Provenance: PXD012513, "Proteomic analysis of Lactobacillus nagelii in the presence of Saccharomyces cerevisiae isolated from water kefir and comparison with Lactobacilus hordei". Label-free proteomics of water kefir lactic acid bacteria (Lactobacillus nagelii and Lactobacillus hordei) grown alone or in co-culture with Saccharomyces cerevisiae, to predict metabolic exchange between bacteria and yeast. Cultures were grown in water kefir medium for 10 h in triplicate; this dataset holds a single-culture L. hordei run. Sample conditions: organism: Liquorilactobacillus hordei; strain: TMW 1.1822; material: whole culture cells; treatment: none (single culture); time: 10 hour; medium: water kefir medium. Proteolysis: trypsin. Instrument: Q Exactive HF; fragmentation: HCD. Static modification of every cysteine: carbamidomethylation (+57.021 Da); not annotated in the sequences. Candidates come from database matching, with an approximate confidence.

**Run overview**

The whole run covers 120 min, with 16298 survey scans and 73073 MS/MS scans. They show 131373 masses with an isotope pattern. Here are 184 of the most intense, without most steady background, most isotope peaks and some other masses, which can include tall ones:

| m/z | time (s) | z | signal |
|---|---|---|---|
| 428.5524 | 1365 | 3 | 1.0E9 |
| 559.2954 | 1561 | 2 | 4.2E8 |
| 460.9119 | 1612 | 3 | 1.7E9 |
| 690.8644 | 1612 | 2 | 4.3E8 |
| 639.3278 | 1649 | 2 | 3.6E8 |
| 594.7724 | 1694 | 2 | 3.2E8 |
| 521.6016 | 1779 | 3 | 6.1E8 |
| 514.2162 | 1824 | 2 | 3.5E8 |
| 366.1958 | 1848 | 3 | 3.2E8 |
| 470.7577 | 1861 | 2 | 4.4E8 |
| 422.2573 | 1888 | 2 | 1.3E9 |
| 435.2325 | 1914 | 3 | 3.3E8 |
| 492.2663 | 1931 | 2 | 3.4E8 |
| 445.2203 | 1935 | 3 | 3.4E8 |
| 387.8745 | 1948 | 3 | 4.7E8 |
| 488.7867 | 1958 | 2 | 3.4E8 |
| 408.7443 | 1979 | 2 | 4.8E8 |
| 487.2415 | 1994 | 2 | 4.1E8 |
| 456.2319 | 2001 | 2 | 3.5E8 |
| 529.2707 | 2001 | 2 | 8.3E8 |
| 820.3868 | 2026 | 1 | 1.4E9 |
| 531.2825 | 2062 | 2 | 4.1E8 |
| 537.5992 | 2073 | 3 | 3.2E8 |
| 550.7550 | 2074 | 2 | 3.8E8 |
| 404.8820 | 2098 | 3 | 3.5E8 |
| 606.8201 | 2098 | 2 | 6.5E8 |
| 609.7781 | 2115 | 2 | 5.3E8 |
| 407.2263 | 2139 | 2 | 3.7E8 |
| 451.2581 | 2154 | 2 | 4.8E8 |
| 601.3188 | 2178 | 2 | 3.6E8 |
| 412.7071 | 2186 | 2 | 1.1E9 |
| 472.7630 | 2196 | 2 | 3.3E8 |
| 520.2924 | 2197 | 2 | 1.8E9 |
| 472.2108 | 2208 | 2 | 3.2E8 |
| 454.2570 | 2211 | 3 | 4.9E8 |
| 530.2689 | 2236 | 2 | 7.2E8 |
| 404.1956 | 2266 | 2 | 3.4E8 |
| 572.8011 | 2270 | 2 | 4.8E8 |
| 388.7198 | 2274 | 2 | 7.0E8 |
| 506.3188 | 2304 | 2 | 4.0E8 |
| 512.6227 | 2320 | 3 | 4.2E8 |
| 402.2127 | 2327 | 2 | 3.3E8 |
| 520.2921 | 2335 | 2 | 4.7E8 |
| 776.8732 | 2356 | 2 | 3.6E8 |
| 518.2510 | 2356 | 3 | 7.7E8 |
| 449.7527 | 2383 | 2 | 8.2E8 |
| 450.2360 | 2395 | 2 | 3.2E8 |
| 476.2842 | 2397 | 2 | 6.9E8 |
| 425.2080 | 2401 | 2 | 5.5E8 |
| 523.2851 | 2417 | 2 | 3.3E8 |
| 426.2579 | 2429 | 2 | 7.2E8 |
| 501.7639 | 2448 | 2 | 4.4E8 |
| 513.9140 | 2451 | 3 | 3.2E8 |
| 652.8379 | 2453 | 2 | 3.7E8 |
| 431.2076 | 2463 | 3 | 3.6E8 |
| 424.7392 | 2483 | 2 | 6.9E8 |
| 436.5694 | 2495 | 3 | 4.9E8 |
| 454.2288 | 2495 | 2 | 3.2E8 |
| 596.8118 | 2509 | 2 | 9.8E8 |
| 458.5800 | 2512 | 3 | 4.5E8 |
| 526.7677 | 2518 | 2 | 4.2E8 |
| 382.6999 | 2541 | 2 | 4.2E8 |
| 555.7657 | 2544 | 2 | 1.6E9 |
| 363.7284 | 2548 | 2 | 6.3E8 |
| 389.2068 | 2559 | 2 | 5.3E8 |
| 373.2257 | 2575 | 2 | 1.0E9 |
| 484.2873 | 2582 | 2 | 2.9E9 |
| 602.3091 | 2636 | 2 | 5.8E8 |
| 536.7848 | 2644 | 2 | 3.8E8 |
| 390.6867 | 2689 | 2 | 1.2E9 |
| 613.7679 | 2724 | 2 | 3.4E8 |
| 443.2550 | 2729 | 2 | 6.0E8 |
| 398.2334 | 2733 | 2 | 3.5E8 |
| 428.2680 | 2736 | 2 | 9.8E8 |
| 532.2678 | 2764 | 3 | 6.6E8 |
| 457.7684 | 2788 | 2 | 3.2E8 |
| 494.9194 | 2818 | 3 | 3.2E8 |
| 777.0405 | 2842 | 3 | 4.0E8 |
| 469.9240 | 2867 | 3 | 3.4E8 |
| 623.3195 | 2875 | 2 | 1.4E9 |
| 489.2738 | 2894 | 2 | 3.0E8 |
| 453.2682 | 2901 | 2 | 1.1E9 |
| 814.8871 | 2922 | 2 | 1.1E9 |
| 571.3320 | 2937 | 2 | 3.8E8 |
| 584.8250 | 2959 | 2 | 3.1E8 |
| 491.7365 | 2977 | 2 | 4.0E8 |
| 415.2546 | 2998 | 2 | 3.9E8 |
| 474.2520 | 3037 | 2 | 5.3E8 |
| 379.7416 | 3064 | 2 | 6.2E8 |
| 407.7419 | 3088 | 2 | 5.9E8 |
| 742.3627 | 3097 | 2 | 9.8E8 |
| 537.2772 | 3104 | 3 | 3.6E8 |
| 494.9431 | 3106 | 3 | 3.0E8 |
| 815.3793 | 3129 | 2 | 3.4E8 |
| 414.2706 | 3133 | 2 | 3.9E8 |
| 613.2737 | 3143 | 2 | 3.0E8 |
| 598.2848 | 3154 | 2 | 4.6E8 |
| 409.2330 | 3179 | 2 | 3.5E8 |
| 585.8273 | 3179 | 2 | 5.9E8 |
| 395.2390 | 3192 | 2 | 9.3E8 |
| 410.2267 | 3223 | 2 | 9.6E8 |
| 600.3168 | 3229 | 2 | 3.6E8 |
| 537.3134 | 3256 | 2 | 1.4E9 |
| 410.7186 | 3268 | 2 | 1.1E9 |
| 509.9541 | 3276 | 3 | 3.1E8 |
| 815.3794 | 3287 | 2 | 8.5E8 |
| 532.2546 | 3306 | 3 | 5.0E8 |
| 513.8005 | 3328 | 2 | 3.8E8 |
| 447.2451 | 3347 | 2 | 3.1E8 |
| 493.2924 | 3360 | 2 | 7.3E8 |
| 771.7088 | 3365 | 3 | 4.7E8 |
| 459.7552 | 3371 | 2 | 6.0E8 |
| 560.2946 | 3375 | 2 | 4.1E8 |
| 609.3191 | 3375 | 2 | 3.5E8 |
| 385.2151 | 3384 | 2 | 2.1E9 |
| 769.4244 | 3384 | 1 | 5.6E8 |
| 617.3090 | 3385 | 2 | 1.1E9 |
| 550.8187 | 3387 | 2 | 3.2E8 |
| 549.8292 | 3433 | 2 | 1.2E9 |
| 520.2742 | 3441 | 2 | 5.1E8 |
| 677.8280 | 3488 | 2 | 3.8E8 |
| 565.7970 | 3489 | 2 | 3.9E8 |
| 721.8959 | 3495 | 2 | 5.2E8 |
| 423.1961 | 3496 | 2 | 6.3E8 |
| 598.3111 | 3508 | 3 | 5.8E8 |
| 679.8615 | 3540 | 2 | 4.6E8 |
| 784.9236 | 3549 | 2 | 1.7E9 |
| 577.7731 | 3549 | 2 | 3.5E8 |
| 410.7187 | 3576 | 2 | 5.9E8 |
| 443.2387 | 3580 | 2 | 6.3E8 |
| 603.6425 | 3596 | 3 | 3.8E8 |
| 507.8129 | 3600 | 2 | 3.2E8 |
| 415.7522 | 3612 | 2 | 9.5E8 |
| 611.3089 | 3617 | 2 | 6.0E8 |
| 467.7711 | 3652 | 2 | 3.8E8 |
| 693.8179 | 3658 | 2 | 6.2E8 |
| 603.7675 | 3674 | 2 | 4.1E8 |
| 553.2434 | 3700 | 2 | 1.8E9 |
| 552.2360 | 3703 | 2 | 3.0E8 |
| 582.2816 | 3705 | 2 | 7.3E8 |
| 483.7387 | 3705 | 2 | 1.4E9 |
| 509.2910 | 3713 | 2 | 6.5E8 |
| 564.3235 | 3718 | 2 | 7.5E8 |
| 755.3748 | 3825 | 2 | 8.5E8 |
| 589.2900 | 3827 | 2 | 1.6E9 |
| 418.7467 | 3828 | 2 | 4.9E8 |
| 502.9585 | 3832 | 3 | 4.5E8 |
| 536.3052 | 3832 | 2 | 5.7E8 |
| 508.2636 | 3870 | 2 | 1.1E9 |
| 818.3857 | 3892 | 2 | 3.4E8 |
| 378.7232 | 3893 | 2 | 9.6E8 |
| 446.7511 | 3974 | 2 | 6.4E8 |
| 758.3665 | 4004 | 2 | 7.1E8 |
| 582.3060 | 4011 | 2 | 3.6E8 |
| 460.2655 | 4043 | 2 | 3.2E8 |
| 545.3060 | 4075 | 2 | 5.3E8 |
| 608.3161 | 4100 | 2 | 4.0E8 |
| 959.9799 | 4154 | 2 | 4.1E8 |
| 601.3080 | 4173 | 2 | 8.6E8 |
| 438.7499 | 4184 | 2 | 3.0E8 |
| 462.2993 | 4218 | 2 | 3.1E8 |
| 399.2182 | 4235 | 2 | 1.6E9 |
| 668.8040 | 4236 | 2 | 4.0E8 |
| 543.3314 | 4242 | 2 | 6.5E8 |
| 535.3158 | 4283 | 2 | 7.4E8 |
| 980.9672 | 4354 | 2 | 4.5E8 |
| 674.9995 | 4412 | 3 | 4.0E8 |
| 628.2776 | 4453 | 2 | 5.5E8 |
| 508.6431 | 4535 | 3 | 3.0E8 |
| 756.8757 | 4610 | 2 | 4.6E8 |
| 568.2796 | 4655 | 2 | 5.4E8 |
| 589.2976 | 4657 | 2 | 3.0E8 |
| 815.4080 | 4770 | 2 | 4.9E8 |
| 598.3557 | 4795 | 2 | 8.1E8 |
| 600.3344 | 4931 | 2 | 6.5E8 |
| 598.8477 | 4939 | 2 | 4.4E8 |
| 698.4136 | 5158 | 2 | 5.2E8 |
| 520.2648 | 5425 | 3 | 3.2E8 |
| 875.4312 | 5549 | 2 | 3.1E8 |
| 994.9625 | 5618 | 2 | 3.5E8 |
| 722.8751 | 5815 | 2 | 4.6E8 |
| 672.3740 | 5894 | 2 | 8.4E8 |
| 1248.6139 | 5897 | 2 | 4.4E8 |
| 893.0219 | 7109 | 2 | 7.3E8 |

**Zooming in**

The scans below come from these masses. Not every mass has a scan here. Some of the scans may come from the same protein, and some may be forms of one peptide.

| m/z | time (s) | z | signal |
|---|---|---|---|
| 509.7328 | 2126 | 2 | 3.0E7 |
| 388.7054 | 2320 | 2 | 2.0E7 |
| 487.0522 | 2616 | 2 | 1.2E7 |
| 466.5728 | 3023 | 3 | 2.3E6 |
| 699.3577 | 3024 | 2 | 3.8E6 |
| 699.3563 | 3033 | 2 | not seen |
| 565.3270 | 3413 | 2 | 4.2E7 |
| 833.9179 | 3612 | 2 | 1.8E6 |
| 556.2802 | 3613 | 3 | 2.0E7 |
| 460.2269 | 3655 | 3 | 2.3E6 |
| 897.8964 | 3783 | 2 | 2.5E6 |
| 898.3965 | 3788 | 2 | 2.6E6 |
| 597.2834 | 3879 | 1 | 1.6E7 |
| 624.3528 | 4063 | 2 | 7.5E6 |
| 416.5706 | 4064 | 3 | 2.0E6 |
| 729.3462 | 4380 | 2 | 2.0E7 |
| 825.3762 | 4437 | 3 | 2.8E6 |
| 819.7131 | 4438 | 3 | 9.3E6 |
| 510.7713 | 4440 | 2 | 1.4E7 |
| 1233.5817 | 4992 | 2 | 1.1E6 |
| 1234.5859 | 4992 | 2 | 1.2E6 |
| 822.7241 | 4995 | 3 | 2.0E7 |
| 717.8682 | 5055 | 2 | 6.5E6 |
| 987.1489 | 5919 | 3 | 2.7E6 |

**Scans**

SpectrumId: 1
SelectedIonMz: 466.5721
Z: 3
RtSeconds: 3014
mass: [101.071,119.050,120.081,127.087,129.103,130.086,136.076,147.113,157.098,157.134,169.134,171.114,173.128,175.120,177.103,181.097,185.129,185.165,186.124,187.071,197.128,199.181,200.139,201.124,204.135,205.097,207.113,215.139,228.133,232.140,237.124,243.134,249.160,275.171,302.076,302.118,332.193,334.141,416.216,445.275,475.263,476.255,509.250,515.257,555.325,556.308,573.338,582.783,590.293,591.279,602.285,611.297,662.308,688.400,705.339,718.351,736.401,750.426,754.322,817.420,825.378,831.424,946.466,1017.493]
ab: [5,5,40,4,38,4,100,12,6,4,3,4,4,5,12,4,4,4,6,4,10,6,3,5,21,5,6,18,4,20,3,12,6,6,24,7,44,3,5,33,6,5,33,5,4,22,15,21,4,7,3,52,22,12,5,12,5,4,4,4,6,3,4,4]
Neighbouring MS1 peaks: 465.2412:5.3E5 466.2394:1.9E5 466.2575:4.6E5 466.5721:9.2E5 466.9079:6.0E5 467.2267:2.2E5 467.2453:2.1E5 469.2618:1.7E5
Peak annotations:
- y1 +K, 147.113
- y2 +G, 204.135
- y3 +A, 275.171
- y4 +G, 332.193
- y5 +I, 445.275
- y6 +Q, 573.338
- y7 +Y, 736.401
- b5, 591.279
- b6 +A, 662.308
- b7 +Y, 825.378
- y1-H2O, 129.103
- y1-NH3, 130.086
- y2-H2O, 186.124
- y6-NH3, 556.308
- internal IG, 171.114
- internal AD, 187.071
- internal KA, 200.139
- Imm-Q, 101.071
- Imm-F, 120.081
- Imm-Y, 136.076
Proposed sequence: FKADEAYQIGAGK, 0.99
From: Pyruvate carboxylase (BSQ49_07335, A0A3Q8CDK1, Liquorilactobacillus hordei)

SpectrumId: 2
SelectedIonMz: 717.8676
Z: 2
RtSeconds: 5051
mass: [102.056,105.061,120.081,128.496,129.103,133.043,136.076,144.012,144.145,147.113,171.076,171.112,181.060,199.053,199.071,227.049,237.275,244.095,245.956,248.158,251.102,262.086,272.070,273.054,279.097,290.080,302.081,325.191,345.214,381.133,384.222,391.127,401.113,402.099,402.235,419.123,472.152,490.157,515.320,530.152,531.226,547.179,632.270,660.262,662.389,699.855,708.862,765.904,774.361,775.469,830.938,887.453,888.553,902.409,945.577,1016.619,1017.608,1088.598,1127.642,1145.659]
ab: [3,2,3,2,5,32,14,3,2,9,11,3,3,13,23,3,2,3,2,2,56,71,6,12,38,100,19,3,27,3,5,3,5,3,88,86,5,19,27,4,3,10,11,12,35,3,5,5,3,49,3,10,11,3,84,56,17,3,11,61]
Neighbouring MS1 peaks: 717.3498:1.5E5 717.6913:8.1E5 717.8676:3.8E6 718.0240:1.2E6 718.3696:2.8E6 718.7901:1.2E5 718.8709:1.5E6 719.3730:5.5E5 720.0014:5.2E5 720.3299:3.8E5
Peak annotations:
- y1 +K, 147.113
- y2 +T, 248.158
- y3 +P, 345.214
- y4 +G, 402.235
- y5 +I, 515.320
- y6 +F, 662.389
- y7 +I, 775.469
- y8 +I, 888.553
- y9 +G, 945.577
- y10 +A, 1016.619
- y11 +E, 1145.659
- b2 +CE, 290.080
- b3 +E, 419.123
- b4 +A, 490.157
- b5 +G, 547.179
- b6 +I, 660.262
- y1-H2O, 129.103
- y4-H2O, 384.222
- y11-H2O, 1127.642
- b2-H2O, 272.070
- b3-H2O, 401.113
- b4-H2O, 472.152
- b8-H2O, 902.409
- a1, 133.043
- a2, 262.086
- a3, 391.127
- a6, 632.270
- parent-H2O++, 708.862
- internal GI, 171.112
- Imm-E, 102.056
- Imm-F, 120.081
Proposed sequence: CEEAGIIFIGPTK, 0.99
From: Pyruvate carboxylase (BSQ49_07335, A0A3Q8CDK1, Liquorilactobacillus hordei)

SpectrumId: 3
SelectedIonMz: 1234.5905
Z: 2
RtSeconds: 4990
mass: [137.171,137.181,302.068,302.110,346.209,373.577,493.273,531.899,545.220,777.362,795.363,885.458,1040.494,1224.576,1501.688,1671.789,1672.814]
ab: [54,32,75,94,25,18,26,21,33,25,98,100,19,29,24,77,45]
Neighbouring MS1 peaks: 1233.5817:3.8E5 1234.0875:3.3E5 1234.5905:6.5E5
Peak annotations:
- y3 +AQK, 346.209
- y4 +F, 493.273
- y15, 1671.789
- b6, 545.220
- b8 +IH, 795.363
- b8-H2O, 777.362
- parent-H2O++, 1224.576
Proposed sequence: ETGADAIHPGYGFLAENETFAQK with an M+2 precursor, 0.60; alternatively other, 0.40
From: Pyruvate carboxylase (BSQ49_07335, A0A3Q8CDK1, Liquorilactobacillus hordei), if the peptide is right

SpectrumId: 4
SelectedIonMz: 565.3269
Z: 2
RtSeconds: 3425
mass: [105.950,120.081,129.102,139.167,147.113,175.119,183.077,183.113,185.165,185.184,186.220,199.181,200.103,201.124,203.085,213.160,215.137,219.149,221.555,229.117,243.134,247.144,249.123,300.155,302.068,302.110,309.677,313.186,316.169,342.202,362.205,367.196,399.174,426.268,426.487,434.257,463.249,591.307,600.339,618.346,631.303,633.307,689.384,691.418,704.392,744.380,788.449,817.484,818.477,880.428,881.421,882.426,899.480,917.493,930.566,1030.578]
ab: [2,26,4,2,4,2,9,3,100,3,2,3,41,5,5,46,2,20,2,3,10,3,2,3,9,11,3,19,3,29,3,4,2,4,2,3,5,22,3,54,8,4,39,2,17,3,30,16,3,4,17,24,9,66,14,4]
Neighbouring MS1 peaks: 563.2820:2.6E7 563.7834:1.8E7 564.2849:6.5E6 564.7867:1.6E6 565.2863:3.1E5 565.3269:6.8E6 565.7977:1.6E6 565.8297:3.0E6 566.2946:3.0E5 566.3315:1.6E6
Peak annotations:
- y1 +K, 147.113
- y4 +SLS, 434.257
- y6 +PS, 618.346
- y6++, 309.677
- y7 +A, 689.384
- y8 +V, 788.449
- y9 +E, 917.493
- y10 +I, 1030.578
- b2 +VI, 213.160
- b3 +E, 342.202
- y1-H2O, 129.102
- y6-H2O, 600.339
- y9-H2O, 899.480
- a2, 185.165
- internal SL-H2O, 183.113
- internal SL, 201.124
- internal IE-CO, 215.137
- internal EV, 229.117
- internal IE, 243.134
- internal EVA, 300.155
Proposed sequence: VIEVAPSSLSK, 0.99
From: Pyruvate carboxylase (BSQ49_07335, A0A3Q8CDK1, Liquorilactobacillus hordei)

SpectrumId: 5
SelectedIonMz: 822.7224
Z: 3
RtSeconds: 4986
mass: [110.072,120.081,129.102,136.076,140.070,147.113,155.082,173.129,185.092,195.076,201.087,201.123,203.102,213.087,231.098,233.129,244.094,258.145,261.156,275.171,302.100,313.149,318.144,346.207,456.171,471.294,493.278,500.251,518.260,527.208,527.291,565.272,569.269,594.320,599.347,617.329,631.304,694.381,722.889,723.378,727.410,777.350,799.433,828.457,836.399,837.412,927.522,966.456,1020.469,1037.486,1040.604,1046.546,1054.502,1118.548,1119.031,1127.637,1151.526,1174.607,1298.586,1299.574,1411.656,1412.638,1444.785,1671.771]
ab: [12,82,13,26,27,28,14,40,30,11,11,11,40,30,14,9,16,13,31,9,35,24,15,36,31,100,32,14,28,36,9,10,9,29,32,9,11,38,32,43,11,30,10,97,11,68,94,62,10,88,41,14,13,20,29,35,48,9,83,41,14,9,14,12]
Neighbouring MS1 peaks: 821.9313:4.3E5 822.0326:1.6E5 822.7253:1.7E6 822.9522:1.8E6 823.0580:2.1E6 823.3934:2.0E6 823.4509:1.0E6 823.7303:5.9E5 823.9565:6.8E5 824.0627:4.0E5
Peak annotations:
- y1 +K, 147.113
- y2 +Q, 275.171
- y3 +A, 346.207
- y4 +F, 493.278
- y5 +T, 594.320
- y6 +E, 723.378
- y7 +N, 837.412
- y8 +E, 966.456
- y9 +A, 1037.486
- y15, 1671.771
- y15++, 836.399
- y19++, 1054.502
- y21++ +GA, 1118.548
- b2 +ET, 231.098
- y1-H2O, 129.102
- y2-NH3, 258.145
- y9-NH3, 1020.469
- b2-H2O, 213.087
- b5-H2O, 456.171
- b6-H2O, 527.208
- b8-H2O, 777.350
- b12-H2O, 1151.526
- b13-H2O, 1298.586
- b14-H2O, 1411.656
- a2, 203.102
- internal PG, 155.082
- internal AE, 201.087
- internal EN, 244.094
- internal PGY, 318.144
- Imm-H, 110.072
- Imm-F, 120.081
- Imm-Y, 136.076
Proposed sequence: ETGADAIHPGYGFLAENETFAQK, 0.99
From: Pyruvate carboxylase (BSQ49_07335, A0A3Q8CDK1, Liquorilactobacillus hordei)
Probable second peptide in the scan: SIGPYSLVTQQPLGGK/2 at m/z 822.95, with b2 201.123, y3 261.156, y5 471.294, b5 518.260, y6 599.347, y7 727.410, y8 828.457, y9 927.522, y10 1040.604, b10 1046.546, y11 1127.637, b11 1174.607, y14 1444.785

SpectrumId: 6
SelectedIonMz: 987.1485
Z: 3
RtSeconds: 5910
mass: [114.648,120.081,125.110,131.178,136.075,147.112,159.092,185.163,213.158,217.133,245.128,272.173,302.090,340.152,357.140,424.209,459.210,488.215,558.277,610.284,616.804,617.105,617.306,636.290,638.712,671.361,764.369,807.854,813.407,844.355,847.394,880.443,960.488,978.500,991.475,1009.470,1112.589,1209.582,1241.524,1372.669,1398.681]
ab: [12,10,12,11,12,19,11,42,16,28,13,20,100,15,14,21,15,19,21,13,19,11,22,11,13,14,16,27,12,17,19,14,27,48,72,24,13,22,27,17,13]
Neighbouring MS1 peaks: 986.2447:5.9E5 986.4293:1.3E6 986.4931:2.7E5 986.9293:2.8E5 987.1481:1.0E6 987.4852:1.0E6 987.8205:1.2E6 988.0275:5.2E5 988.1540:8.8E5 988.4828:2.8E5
Peak annotations:
- y1 +K, 147.112
- y7, 880.443
- y8 +E, 1009.470
- y11 +YSL, 1372.669
- y14++ +GPV, 813.407
- y18++, 991.475
- b8, 764.369
- b10 +TI, 978.500
- b9-H2O, 847.394
- b9-H2O++, 424.209
- b10-H2O, 960.488
- b12-NH3++, 558.277
- internal PGSD, 357.140
- internal SLEE, 459.210
- Imm-F, 120.081
- Imm-Y, 136.075
Proposed sequence: AAHDAGLQTIPGSDGPVYSLEEVQEFTK, 0.90
From: Pyruvate carboxylase (BSQ49_07335, A0A3Q8CDK1, Liquorilactobacillus hordei)

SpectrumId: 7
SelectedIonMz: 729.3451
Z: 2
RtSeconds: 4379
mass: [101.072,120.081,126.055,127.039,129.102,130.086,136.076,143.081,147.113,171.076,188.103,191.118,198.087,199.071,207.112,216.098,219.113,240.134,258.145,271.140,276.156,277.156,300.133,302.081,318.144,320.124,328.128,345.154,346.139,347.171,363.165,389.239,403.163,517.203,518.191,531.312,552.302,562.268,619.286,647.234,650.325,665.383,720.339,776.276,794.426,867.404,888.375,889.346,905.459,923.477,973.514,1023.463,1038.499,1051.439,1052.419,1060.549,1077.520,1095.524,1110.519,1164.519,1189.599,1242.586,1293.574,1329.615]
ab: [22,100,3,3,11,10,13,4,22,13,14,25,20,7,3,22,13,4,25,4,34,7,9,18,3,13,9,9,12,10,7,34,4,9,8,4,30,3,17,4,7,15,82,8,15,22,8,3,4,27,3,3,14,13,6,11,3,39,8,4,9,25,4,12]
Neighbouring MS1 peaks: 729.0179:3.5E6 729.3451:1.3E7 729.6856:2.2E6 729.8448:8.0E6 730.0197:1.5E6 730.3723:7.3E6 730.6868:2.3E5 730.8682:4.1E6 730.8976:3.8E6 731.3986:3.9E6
Peak annotations:
- y1 +K, 147.113
- y2 +E, 276.156
- y3 +I, 389.239
- y4 +Y, 552.302
- y5 +L, 665.383
- y6 +E, 794.426
- y7 +E, 923.477
- y8 +D, 1038.499
- y9 +G, 1095.524
- y10 +F, 1242.586
- y11 +S, 1329.615
- b2 +QS, 216.098
- b3 +F, 363.165
- y1-H2O, 129.102
- y1-NH3, 130.086
- y2-H2O, 258.145
- y7-H2O, 905.459
- y9-H2O, 1077.520
- b2-H2O, 198.087
- b2-NH3, 199.071
- b3-H2O, 345.154
- b3-NH3, 346.139
- b4-NH3, 403.163
- b5-H2O, 517.203
- b5-NH3, 518.191
- b6-NH3, 647.234
- b7-NH3, 776.276
- b8-H2O, 888.375
- b9-H2O, 1051.439
- b9-NH3, 1052.419
- b10-H2O, 1164.519
- b11-H2O, 1293.574
- a1, 101.072
- a2, 188.103
- parent-H2O++, 720.339
- internal LY, 277.156
- internal FGD, 320.124
- Imm-F, 120.081
- Imm-Y, 136.076
Proposed sequence: QSFGDEELYIEK, 0.99
From: Pyruvate carboxylase (BSQ49_07335, A0A3Q8CDK1, Liquorilactobacillus hordei)

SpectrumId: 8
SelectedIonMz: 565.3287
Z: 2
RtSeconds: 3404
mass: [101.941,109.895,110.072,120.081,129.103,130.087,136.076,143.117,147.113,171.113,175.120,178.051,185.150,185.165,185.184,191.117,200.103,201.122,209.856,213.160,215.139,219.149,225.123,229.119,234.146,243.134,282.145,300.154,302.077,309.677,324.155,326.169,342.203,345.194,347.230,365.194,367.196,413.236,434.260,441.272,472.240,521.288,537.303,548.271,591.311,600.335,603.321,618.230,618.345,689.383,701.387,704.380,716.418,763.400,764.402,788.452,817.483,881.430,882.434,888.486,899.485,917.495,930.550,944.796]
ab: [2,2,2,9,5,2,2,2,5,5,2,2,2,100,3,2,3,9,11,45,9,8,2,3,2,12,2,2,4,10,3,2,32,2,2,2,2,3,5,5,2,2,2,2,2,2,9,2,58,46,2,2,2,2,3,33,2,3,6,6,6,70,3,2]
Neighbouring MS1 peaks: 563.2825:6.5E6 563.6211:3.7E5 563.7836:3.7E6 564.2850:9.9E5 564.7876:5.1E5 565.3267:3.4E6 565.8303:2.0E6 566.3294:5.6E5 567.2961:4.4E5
Same precursor as scan 4 and at about the same time. Recurring here: that scan's b3, y1, y4, y6, y6++, y7, y8 and y9.
Peak annotations:
- y1 +K, 147.113
- y2 +S, 234.146
- y3 +L, 347.230
- y4 +S, 434.260
- y5 +S, 521.288
- y6 +P, 618.345
- y6++, 309.677
- y7 +A, 689.383
- y7++, 345.194
- y8 +V, 788.452
- y9 +E, 917.495
- b2 +VI, 213.160
- b3 +E, 342.203
- b4 +V, 441.272
- y1-H2O, 129.103
- y1-NH3, 130.087
- y6-H2O, 600.335
- y9-H2O, 899.485
- a2, 185.165
- internal VA-CO, 143.117
- internal VA, 171.113
- internal SL, 201.122
- internal IE-CO, 215.139
- internal IE-H2O, 225.123
- internal EV, 229.119
- internal IE, 243.134
- internal EVA-H2O, 282.145
- internal EVA, 300.154
- internal IEVA, 413.236
- internal PSSLS, 472.240
Proposed sequence: VIEVAPSSLSK, 0.99
From: Pyruvate carboxylase (BSQ49_07335, A0A3Q8CDK1, Liquorilactobacillus hordei)

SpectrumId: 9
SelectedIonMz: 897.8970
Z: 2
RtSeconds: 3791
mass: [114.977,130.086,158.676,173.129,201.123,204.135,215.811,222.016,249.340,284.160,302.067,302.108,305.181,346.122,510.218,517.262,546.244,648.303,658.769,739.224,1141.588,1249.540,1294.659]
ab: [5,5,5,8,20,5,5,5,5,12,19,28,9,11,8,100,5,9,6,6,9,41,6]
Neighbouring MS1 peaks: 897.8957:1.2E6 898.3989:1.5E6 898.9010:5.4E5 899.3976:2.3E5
Peak annotations:
- y2 +GK, 204.135
- y3 +T, 305.181
- y5 +PD, 517.262
- y6 +M, 648.303
- y11, 1249.540
- b2 +VT, 201.123
- b5 +TED, 546.244
- y1-NH3, 130.086
- b3-H2O, 284.160
- a2, 173.129
- internal TED, 346.122
Proposed sequence: VTTEDPENNFMPDTGK, 0.90
From: Pyruvate carboxylase (BSQ49_07335, A0A3Q8CDK1, Liquorilactobacillus hordei)

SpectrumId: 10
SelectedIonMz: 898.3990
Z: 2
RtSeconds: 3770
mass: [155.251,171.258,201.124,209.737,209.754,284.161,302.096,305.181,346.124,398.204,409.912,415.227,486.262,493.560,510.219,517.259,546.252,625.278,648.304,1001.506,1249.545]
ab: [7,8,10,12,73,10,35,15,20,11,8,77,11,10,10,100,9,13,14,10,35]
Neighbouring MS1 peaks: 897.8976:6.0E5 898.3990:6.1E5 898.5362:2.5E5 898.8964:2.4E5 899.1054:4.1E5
Peak annotations:
- y3 +TGK, 305.181
- y5 +PD, 517.259
- y6 +M, 648.304
- y11, 1249.545
- y11++, 625.278
- b2 +VT, 201.124
- b3-H2O, 284.161
- internal TED, 346.124
Proposed sequence: VTTEDPENNFMPDTGK with an M+1 precursor, 0.90
From: Pyruvate carboxylase (BSQ49_07335, A0A3Q8CDK1, Liquorilactobacillus hordei)

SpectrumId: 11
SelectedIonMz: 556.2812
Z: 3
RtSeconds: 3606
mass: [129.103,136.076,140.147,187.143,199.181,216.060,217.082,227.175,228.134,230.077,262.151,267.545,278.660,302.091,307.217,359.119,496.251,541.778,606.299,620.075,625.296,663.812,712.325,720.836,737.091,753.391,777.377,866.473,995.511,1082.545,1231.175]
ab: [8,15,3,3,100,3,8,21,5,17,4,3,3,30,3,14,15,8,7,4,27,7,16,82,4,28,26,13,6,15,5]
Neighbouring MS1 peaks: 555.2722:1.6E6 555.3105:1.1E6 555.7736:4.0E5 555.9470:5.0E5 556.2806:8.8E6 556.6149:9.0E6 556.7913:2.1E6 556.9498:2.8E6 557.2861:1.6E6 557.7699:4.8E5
Peak annotations:
- y2 +SR, 262.151
- y4 +SF, 496.251
- y5 +E, 625.296
- y6 +K, 753.391
- y7 +I, 866.473
- y8 +E, 995.511
- y9 +S, 1082.545
- y9++, 541.778
- y10++ +E, 606.299
- y11++ +D, 663.812
- y12++ +N, 720.836
- y13++ +I, 777.377
- b2 +II, 227.175
- y12-NH3++, 712.325
- a2, 199.181
- internal ES, 217.082
- internal IN, 228.134
- internal ND, 230.077
- internal NDE, 359.119
Proposed sequence: IINDESEIKESFSR, 0.99
From: Pyruvate carboxylase (BSQ49_07335, A0A3Q8CDK1, Liquorilactobacillus hordei)

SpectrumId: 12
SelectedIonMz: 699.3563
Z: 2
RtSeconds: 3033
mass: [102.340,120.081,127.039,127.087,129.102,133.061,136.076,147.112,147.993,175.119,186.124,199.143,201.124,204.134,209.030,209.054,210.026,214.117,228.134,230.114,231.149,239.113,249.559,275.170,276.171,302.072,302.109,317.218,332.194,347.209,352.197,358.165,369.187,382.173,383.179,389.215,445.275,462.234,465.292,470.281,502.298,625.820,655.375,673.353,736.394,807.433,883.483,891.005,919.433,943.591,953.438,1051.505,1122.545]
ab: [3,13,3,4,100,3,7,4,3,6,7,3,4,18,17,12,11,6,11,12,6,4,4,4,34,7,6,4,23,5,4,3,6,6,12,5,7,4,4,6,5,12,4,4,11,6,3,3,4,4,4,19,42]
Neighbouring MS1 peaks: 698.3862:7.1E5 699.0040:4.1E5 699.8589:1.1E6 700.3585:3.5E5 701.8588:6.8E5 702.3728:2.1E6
Same neutral mass as scan 1, at another charge and at about the same time. Recurring here: scan 1's y1, y2, y3, y4, y5 and y7.
Peak annotations:
- y1 +K, 147.112
- y2 +G, 204.134
- y3 +A, 275.170
- y4 +G, 332.194
- y5 +I, 445.275
- y7 +YQ, 736.394
- y8 +A, 807.433
- y10 +DE, 1051.505
- y11 +A, 1122.545
- y12++ +K, 625.820
- b2 +FK, 276.171
- b3 +A, 347.209
- b4 +D, 462.234
- b8, 953.438
- y1-H2O, 129.102
- y2-H2O, 186.124
- Imm-F, 120.081
- Imm-Y, 136.076
Proposed sequence: FKADEAYQIGAGK, 0.99
From: Pyruvate carboxylase (BSQ49_07335, A0A3Q8CDK1, Liquorilactobacillus hordei)

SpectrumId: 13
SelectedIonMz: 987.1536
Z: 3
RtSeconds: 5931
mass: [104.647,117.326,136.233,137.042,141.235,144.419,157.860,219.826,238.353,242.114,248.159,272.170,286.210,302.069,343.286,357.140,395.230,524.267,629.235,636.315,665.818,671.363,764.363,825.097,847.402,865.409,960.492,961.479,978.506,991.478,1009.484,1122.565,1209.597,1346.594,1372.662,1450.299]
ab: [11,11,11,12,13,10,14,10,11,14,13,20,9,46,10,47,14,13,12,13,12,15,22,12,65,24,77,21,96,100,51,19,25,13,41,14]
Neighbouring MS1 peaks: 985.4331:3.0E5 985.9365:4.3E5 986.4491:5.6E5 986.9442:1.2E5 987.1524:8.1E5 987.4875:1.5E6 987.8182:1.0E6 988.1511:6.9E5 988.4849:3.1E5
The same precursor as scan 6 and at about the same time. The peaks in common include that scan's b8, b10, y8, y11 and y18++.
Peak annotations:
- y2 +TK, 248.159
- y3 +F, 395.230
- y4 +E, 524.267
- y8, 1009.484
- y9 +L, 1122.565
- y10 +S, 1209.597
- y11 +Y, 1372.662
- y18++, 991.478
- b7, 636.315
- b8 +Q, 764.363
- b9 +T, 865.409
- b10 +I, 978.506
- b9-H2O, 847.402
- b10-H2O, 960.492
- b10-NH3, 961.479
- internal PGS, 242.114
- internal PGSD, 357.140
Proposed sequence: AAHDAGLQTIPGSDGPVYSLEEVQEFTK, 0.90
From: Pyruvate carboxylase (BSQ49_07335, A0A3Q8CDK1, Liquorilactobacillus hordei)

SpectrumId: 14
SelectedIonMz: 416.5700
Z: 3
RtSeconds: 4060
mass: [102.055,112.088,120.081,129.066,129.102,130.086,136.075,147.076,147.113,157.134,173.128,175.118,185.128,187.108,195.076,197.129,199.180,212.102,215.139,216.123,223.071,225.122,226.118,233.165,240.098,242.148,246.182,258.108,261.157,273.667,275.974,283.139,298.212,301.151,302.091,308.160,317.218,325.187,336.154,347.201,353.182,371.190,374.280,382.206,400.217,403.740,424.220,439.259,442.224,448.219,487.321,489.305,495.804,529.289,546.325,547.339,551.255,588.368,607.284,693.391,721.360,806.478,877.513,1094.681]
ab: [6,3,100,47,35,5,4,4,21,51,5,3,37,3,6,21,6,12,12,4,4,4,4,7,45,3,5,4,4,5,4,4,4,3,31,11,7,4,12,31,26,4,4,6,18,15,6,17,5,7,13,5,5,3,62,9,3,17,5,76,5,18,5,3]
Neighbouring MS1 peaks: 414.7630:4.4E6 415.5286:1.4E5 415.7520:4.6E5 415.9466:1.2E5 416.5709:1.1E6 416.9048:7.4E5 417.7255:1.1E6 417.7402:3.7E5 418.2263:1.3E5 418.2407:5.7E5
Peak annotations:
- y1 +K, 147.113
- y2 +V, 246.182
- y3 +K, 374.280
- y4 +D, 489.305
- y5 +G, 546.325
- y5++, 273.667
- y6 +F, 693.391
- y6++, 347.201
- y7 +I, 806.478
- y7++, 403.740
- y8 +A, 877.513
- y8++, 439.259
- y9++ +L, 495.804
- b2 +EQ, 258.108
- b3 +L, 371.190
- b4 +A, 442.224
- y1-H2O, 129.102
- y1-NH3, 130.086
- y5-NH3, 529.289
- b2-H2O, 240.098
- b3-H2O, 353.182
- b4-H2O, 424.220
- a1, 102.055
- internal LA-CO, 157.134
- internal LA, 185.128
- internal QL, 242.148
- internal LAI, 298.212
- internal GDK, 301.151
- internal GDKV, 400.217
- internal FGDK, 448.219
- Imm-F, 120.081
Proposed sequence: EQLAIFGDKVK, 0.99
From: Pyruvate carboxylase (BSQ49_07335, A0A3Q8CDK1, Liquorilactobacillus hordei)

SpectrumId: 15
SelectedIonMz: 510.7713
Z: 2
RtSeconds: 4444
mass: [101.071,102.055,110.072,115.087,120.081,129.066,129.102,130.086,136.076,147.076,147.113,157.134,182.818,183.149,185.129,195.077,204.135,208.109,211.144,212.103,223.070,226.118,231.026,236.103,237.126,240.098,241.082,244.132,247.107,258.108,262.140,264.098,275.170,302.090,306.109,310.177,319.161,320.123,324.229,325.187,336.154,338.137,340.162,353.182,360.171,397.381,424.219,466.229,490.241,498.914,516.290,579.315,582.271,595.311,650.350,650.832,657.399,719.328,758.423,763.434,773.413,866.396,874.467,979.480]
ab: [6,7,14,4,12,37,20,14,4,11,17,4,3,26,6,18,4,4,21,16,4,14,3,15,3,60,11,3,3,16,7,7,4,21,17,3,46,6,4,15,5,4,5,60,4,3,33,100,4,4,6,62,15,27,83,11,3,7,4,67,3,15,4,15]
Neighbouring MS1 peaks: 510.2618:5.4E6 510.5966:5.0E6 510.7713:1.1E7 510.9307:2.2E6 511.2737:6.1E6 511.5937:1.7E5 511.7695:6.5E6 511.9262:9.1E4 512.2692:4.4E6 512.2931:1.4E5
Against scan 14, this peptide measures about 227.16 Da lighter. The peaks in common include that scan's b2 and y1. Moved by the same mass: scan 14's y4 to 262.140 (y2 here), y5 to 319.161 (y3 here), y6 to 466.229 (y4 here), y7 to 579.315 (y5 here), y8 to 650.350 (y6 here).
Peak annotations:
- y1 +K, 147.113
- y2 +D, 262.140
- y3 +G, 319.161
- y4 +F, 466.229
- y5 +I, 579.315
- y6 +A, 650.350
- y7 +L, 763.434
- b2 +EQ, 258.108
- y1-H2O, 129.102
- y1-NH3, 130.086
- y2-H2O, 244.132
- y8-NH3, 874.467
- b2-H2O, 240.098
- b2-NH3, 241.082
- b3-H2O, 353.182
- b4-H2O, 424.219
- a1, 102.055
- internal LA-CO, 157.134
- internal LA, 185.129
- internal FGD, 320.123
- Imm-Q, 101.071
- Imm-F, 120.081
Proposed sequence: EQLAIFGDK, 0.99
From: Pyruvate carboxylase (BSQ49_07335, A0A3Q8CDK1, Liquorilactobacillus hordei)
Probable second peptide in the scan: NPQPIIFHCFAGK/3 at m/z 510.26, with y2 204.135, b2 212.103, y3 275.170, b3 340.162, y5 582.271, y6 719.328, y7 866.396, y8 979.480

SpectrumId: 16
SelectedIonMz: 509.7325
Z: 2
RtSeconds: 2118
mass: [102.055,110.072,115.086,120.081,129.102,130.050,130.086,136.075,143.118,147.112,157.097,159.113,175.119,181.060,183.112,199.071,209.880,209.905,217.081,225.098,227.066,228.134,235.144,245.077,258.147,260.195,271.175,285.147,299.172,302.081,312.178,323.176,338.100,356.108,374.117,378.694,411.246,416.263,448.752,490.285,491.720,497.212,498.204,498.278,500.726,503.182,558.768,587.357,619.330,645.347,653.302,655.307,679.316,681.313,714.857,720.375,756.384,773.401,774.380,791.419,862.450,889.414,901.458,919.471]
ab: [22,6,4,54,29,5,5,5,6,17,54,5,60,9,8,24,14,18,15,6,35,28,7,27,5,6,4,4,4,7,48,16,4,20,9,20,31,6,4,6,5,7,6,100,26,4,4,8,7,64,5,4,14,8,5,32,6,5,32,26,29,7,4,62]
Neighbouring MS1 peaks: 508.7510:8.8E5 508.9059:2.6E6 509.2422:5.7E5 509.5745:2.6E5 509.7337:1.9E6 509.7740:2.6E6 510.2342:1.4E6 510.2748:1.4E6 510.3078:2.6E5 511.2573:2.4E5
Peak annotations:
- y1 +R, 175.119
- y2 +H, 312.178
- y3 +V, 411.246
- y4 +S, 498.278
- y5 +F, 645.347
- y5++, 323.176
- y7 +DE, 889.414
- b2 +ED, 245.077
- b3 +E, 374.117
- y6-H2O, 756.384
- y6-H2O++, 378.694
- b2-H2O, 227.066
- b3-H2O, 356.108
- b4-H2O, 503.182
- a1, 102.055
- a2, 217.081
- parent-H2O++, 500.726
- Imm-H, 110.072
- Imm-F, 120.081
Proposed sequence: EDEFSVHR, 0.99
From: Pyruvate carboxylase (BSQ49_07335, A0A3Q8CDK1, Liquorilactobacillus hordei)
Probable second peptide in the scan: VGAATETELK/2 at m/z 509.77, with y1 147.112, b2 157.097, b3 228.134, y2 260.195, b4 299.172, y4 490.285, y5 619.330, y6 720.375, y7 791.419, y8 862.450, y9 919.471

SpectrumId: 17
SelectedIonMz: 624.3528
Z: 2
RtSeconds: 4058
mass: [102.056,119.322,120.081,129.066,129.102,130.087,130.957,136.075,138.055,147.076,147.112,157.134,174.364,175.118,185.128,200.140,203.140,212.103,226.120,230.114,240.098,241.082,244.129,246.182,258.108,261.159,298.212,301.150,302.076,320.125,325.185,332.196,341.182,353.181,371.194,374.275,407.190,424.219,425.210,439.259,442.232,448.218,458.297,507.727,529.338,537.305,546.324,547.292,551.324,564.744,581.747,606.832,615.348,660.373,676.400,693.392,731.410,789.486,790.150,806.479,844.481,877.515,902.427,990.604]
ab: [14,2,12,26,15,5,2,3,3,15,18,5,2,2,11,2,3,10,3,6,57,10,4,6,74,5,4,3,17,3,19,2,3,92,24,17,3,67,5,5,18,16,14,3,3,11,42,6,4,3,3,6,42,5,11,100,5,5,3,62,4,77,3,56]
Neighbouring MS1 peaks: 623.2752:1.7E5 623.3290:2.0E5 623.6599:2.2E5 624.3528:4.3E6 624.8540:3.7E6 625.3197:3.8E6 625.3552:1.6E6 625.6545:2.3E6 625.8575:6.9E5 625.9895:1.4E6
The same neutral mass as scan 14, at another charge and at about the same time. Recurring here: that scan's y1, y2, y3, y5, y6, y7, y8 and y8++.
Peak annotations:
- y1 +K, 147.112
- y2 +V, 246.182
- y3 +K, 374.275
- y5 +GD, 546.324
- y6 +F, 693.392
- y7 +I, 806.479
- y8 +A, 877.515
- y8++, 439.259
- y9 +L, 990.604
- b2 +EQ, 258.108
- b3 +L, 371.194
- b4 +A, 442.232
- y1-H2O, 129.102
- y1-NH3, 130.087
- y10-NH3++, 551.324
- b2-H2O, 240.098
- b2-NH3, 241.082
- b3-H2O, 353.181
- b4-H2O, 424.219
- b5-H2O, 537.305
- a1, 102.056
- a2, 230.114
- parent-H2O++, 615.348
- internal LA-CO, 157.134
- internal LA, 185.128
- internal DK, 244.129
- internal IF, 261.159
- internal LAI, 298.212
- internal GDK, 301.150
- internal FGD, 320.125
- internal AIF, 332.196
- internal FGDK, 448.218
- Imm-F, 120.081
Proposed sequence: EQLAIFGDKVK, 0.99
From: Pyruvate carboxylase (BSQ49_07335, A0A3Q8CDK1, Liquorilactobacillus hordei)
Probable second peptide in the scan: LTHQSM[Oxidation]DNAALFAPITK/3 at m/z 625.32, with y4 458.297, y5 529.338, y6 676.400, y7 789.486

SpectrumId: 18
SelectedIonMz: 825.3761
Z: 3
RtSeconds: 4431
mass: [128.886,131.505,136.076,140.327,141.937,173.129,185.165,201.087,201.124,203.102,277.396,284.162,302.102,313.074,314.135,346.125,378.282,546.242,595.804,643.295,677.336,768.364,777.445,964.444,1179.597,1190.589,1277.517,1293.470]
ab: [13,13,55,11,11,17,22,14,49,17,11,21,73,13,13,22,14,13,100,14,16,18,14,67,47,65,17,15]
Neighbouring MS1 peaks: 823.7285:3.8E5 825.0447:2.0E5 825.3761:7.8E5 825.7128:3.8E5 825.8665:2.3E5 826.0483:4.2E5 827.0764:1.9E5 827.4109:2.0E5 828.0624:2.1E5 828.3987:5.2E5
Peak annotations:
- y10, 1179.597
- y16++, 964.444
- b2 +VT, 201.124
- b5 +TED, 546.242
- b6 +P, 643.295
- b3-H2O, 284.162
- a2, 173.129
- internal PDT, 314.135
- internal TED, 346.125
- Imm-Y, 136.076
Proposed sequence: VTTEDPENNFM[Oxidation]PDTGKIETYR with an M+1 precursor, 0.60; alternatively other, 0.40
From: Pyruvate carboxylase (BSQ49_07335, A0A3Q8CDK1, Liquorilactobacillus hordei), if the peptide is right

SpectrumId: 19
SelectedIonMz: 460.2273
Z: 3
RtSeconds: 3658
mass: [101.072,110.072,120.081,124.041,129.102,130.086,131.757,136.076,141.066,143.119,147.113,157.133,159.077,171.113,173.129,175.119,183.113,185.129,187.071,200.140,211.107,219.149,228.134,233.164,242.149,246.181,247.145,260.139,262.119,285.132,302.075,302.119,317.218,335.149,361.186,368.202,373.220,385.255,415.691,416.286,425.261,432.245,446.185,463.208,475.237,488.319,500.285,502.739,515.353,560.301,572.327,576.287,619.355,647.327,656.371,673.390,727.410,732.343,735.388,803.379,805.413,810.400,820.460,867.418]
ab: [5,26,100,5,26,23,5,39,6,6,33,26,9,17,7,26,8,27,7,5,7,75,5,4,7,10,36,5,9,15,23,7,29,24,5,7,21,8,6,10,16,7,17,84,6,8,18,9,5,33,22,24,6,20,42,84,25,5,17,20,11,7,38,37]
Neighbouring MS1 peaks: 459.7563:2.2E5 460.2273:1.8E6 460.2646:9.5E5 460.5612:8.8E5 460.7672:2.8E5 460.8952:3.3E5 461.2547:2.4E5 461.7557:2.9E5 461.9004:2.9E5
Peak annotations:
- y1 +R, 175.119
- y2 +C, 335.149
- y3 +Q, 463.208
- y4 +I, 576.287
- y5 +A, 647.327
- y6 +Y, 810.400
- y7 +G, 867.418
- y8++ +H, 502.739
- b2 +LN, 228.134
- b6, 732.343
- b7 +A, 803.379
- y3-NH3, 446.185
- b2-NH3, 211.107
- a2, 200.140
- Imm-Q, 101.072
- Imm-H, 110.072
- Imm-F, 120.081
- Imm-Y, 136.076
Proposed sequence: LNFHGYAIQCR, 0.99
From: Pyruvate carboxylase (BSQ49_07335, A0A3Q8CDK1, Liquorilactobacillus hordei)
Probable second peptide in the scan: VFIQDGLK/2 at m/z 460.27, with y1 147.113, b2 247.145, y3 317.218, y4 432.245, y5 560.301, y6 673.390, y7 820.460

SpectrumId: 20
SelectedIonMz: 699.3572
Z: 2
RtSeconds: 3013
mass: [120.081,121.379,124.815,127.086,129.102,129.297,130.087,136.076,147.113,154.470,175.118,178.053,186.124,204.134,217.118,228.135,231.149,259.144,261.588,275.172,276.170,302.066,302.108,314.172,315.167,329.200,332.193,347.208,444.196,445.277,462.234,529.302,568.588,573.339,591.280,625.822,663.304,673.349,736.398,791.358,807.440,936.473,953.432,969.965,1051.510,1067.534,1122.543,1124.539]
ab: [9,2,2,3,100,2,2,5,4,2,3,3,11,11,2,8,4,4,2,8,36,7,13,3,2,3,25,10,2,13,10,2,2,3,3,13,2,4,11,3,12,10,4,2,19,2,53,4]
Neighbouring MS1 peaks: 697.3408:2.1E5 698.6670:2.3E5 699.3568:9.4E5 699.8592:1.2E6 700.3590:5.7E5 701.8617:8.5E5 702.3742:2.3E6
The same precursor as scan 12 and at about the same time. Recurring here: that scan's y3, y4, y5, y7, y8, y10, y11 and y12++.
Peak annotations:
- y1 +K, 147.113
- y2 +G, 204.134
- y3 +A, 275.172
- y4 +G, 332.193
- y5 +I, 445.277
- y6 +Q, 573.339
- y7 +Y, 736.398
- y8 +A, 807.440
- y9 +E, 936.473
- y10 +D, 1051.510
- y11 +A, 1122.543
- y12++ +K, 625.822
- b2 +FK, 276.170
- b3 +A, 347.208
- b4 +D, 462.234
- b5 +E, 591.280
- b8 +AYQ, 953.432
- y1-H2O, 129.102
- y1-NH3, 130.087
- y2-H2O, 186.124
- y4-NH3, 315.167
- b2-NH3, 259.144
- b3-H2O, 329.200
- Imm-F, 120.081
- Imm-Y, 136.076
Proposed sequence: FKADEAYQIGAGK, 0.99
From: Pyruvate carboxylase (BSQ49_07335, A0A3Q8CDK1, Liquorilactobacillus hordei)

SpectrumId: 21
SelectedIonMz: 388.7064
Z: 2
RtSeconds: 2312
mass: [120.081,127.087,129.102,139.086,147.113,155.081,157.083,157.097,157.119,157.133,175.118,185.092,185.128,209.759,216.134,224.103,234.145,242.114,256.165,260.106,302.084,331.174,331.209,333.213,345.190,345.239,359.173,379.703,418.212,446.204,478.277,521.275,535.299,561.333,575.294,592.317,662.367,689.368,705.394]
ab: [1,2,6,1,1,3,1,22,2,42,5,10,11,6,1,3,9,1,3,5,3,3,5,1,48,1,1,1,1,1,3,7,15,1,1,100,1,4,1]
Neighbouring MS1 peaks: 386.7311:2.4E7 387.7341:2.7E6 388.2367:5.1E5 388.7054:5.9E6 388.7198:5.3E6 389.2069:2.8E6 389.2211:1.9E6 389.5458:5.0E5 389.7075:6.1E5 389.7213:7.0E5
Peak annotations:
- y1 +R, 175.118
- y3 +GV, 331.209
- y4 +F, 478.277
- y5 +G, 535.299
- y6 +G, 592.317
- y7 +P, 689.368
- y7++, 345.190
- b2 +SP, 185.092
- b3 +G, 242.114
- b5 +GF, 446.204
- y6-NH3, 575.294
- b3-H2O, 224.103
- a2, 157.097
- parent-H2O++, 379.703
- internal PG-CO, 127.087
- internal PG, 155.081
- internal PGGF, 359.173
- Imm-F, 120.081
Proposed sequence: SPGGFGVR, 0.99
From: Pyruvate carboxylase (BSQ49_07335, A0A3Q8CDK1, Liquorilactobacillus hordei)
Probable second peptide in the scan: AIAMGVSK/2 at m/z 388.72, with y1 147.113, b2 185.128, y2 234.145, b3 256.165, y3 333.213, y5 521.275, y7 705.394

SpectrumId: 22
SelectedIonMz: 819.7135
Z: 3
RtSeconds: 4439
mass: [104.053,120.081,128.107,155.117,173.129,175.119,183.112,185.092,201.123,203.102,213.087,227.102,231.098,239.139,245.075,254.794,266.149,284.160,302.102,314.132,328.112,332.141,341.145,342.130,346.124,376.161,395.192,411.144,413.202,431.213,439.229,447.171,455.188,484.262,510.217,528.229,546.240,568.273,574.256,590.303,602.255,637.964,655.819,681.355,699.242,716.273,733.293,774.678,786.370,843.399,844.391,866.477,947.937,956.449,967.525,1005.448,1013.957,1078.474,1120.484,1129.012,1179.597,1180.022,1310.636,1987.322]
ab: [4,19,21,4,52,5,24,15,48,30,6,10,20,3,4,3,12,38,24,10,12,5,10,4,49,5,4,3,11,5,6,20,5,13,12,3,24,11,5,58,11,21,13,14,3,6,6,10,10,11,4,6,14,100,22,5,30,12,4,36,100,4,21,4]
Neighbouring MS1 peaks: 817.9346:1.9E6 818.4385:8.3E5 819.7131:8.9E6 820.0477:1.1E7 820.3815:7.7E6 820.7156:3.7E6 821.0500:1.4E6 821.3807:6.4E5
Compared with scan 9, this peptide measures about 662.34 Da heavier. Recurring here: scan 9's b2 and b5. Shifted by that mass: scan 9's y2 to 866.477 (y7 here), y3 to 967.525 (y8 here), y5 to 1179.597 (y10 here), y6 to 1310.636 (y11 here).
Peak annotations:
- y1 +R, 175.119
- y3 +TY, 439.229
- y4 +E, 568.273
- y5 +I, 681.355
- y7 +GK, 866.477
- y8 +T, 967.525
- y8++, 484.262
- y10 +PD, 1179.597
- y10++, 590.303
- y11 +M, 1310.636
- y11++, 655.819
- y13++ +NF, 786.370
- y14++ +N, 843.399
- y16++ +PE, 956.449
- y17++ +D, 1013.957
- y18++ +E, 1078.474
- y19++ +T, 1129.012
- b2 +VT, 201.123
- b4 +TE, 431.213
- b5 +D, 546.240
- y16-NH3++, 947.937
- y17-NH3++, 1005.448
- y19-NH3++, 1120.484
- b2-H2O, 183.112
- b3-H2O, 284.160
- b4-H2O, 413.202
- b5-H2O, 528.229
- a2, 173.129
- internal DP-CO, 185.092
- internal TT, 203.102
- internal DP, 213.087
- internal PE, 227.102
- internal TE, 231.098
- internal ED, 245.075
- internal PDT, 314.132
- internal TED-H2O, 328.112
- internal PEN, 341.145
- internal EDP, 342.130
- internal TED, 346.124
- internal NNF, 376.161
- internal TTED, 447.171
- internal PENN, 455.188
- internal PENNF, 602.255
- internal PENNFM, 733.293
- Imm-M, 104.053
- Imm-F, 120.081
Proposed sequence: VTTEDPENNFMPDTGKIETYR, 0.99
From: Pyruvate carboxylase (BSQ49_07335, A0A3Q8CDK1, Liquorilactobacillus hordei)

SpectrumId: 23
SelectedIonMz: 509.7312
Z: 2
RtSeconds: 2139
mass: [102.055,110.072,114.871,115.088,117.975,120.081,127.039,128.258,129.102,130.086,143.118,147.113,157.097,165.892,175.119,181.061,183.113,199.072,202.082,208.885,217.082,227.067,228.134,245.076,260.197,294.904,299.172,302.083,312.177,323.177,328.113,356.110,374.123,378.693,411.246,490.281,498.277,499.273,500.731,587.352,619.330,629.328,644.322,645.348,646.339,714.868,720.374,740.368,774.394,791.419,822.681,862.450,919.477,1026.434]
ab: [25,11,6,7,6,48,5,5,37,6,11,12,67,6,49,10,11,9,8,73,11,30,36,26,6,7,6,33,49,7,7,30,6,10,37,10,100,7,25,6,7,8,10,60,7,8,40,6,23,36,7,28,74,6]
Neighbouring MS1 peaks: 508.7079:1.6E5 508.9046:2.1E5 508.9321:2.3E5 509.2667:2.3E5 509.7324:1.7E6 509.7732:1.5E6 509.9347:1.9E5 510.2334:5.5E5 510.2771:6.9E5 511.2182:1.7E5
Same precursor as scan 16 and at about the same time. Recurring here: scan 16's b2, b3, y1, y2, y3, y4, y5 and y5++.
Peak annotations:
- y1 +R, 175.119
- y2 +H, 312.177
- y3 +V, 411.246
- y4 +S, 498.277
- y5 +F, 645.348
- y5++, 323.177
- y6 +E, 774.394
- b2 +ED, 245.076
- b3 +E, 374.123
- y6-H2O++, 378.693
- b2-H2O, 227.067
- b3-H2O, 356.110
- a1, 102.055
- a2, 217.082
- parent-H2O++, 500.731
- Imm-H, 110.072
- Imm-F, 120.081
Proposed sequence: EDEFSVHR, 0.99
From: Pyruvate carboxylase (BSQ49_07335, A0A3Q8CDK1, Liquorilactobacillus hordei)
Probable second peptide in the scan: VGAATETELK/2 at m/z 509.77, with y1 147.113, b2 157.097, b3 228.134, y2 260.197, b4 299.172, y5 619.330, y6 720.374, y7 791.419, y8 862.450, y9 919.477

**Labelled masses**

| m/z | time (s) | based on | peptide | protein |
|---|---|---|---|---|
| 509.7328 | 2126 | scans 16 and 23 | EDEFSVHR | Pyruvate carboxylase (A0A3Q8CDK1) |
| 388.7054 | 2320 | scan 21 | SPGGFGVR | Pyruvate carboxylase (A0A3Q8CDK1) |
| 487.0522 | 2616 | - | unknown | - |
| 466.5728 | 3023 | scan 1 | FKADEAYQIGAGK | Pyruvate carboxylase (A0A3Q8CDK1) |
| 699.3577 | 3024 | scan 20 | FKADEAYQIGAGK | Pyruvate carboxylase (A0A3Q8CDK1) |
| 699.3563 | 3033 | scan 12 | FKADEAYQIGAGK | Pyruvate carboxylase (A0A3Q8CDK1) |
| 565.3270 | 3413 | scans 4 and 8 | VIEVAPSSLSK | Pyruvate carboxylase (A0A3Q8CDK1) |
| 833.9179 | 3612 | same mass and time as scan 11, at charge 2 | IINDESEIKESFSR | Pyruvate carboxylase (A0A3Q8CDK1) |
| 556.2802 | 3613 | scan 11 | IINDESEIKESFSR | Pyruvate carboxylase (A0A3Q8CDK1) |
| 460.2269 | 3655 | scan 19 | LNFHGYAIQCR | Pyruvate carboxylase (A0A3Q8CDK1) |
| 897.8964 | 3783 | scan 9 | VTTEDPENNFMPDTGK | Pyruvate carboxylase (A0A3Q8CDK1) |
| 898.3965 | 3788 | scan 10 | VTTEDPENNFMPDTGK with an M+1 precursor | Pyruvate carboxylase (A0A3Q8CDK1) |
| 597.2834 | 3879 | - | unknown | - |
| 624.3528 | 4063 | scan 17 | EQLAIFGDKVK | Pyruvate carboxylase (A0A3Q8CDK1) |
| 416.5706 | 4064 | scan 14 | EQLAIFGDKVK | Pyruvate carboxylase (A0A3Q8CDK1) |
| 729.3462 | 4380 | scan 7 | QSFGDEELYIEK | Pyruvate carboxylase (A0A3Q8CDK1) |
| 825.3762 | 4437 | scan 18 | VTTEDPENNFM[Oxidation]PDTGKIETYR with an M+1 precursor (uncertain) | Pyruvate carboxylase (A0A3Q8CDK1), if the peptide is right |
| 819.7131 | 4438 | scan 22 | VTTEDPENNFMPDTGKIETYR | Pyruvate carboxylase (A0A3Q8CDK1) |
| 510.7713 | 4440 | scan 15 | EQLAIFGDK | Pyruvate carboxylase (A0A3Q8CDK1) |
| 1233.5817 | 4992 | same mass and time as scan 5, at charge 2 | ETGADAIHPGYGFLAENETFAQK | Pyruvate carboxylase (A0A3Q8CDK1) |
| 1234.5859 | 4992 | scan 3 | ETGADAIHPGYGFLAENETFAQK with an M+2 precursor (uncertain) | Pyruvate carboxylase (A0A3Q8CDK1), if the peptide is right |
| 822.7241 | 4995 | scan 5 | ETGADAIHPGYGFLAENETFAQK | Pyruvate carboxylase (A0A3Q8CDK1) |
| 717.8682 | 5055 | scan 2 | CEEAGIIFIGPTK | Pyruvate carboxylase (A0A3Q8CDK1) |
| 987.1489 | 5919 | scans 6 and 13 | AAHDAGLQTIPGSDGPVYSLEEVQEFTK | Pyruvate carboxylase (A0A3Q8CDK1) |

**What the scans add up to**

- Scans 1, 2, 4, 5, 6, 7, 8, 9, 10, 11, 12, 13, 14, 15, 16, 17, 19, 20, 21, 22 and 23: 14 peptides of Pyruvate carboxylase (BSQ49_07335, A0A3Q8CDK1, Liquorilactobacillus hordei). These scans cover residues 34-54, 72-118, 122-149, 170-183, 190-201, 238-248 and 331-370 of its 1142 residues. Scans 3 and 18 may belong here too.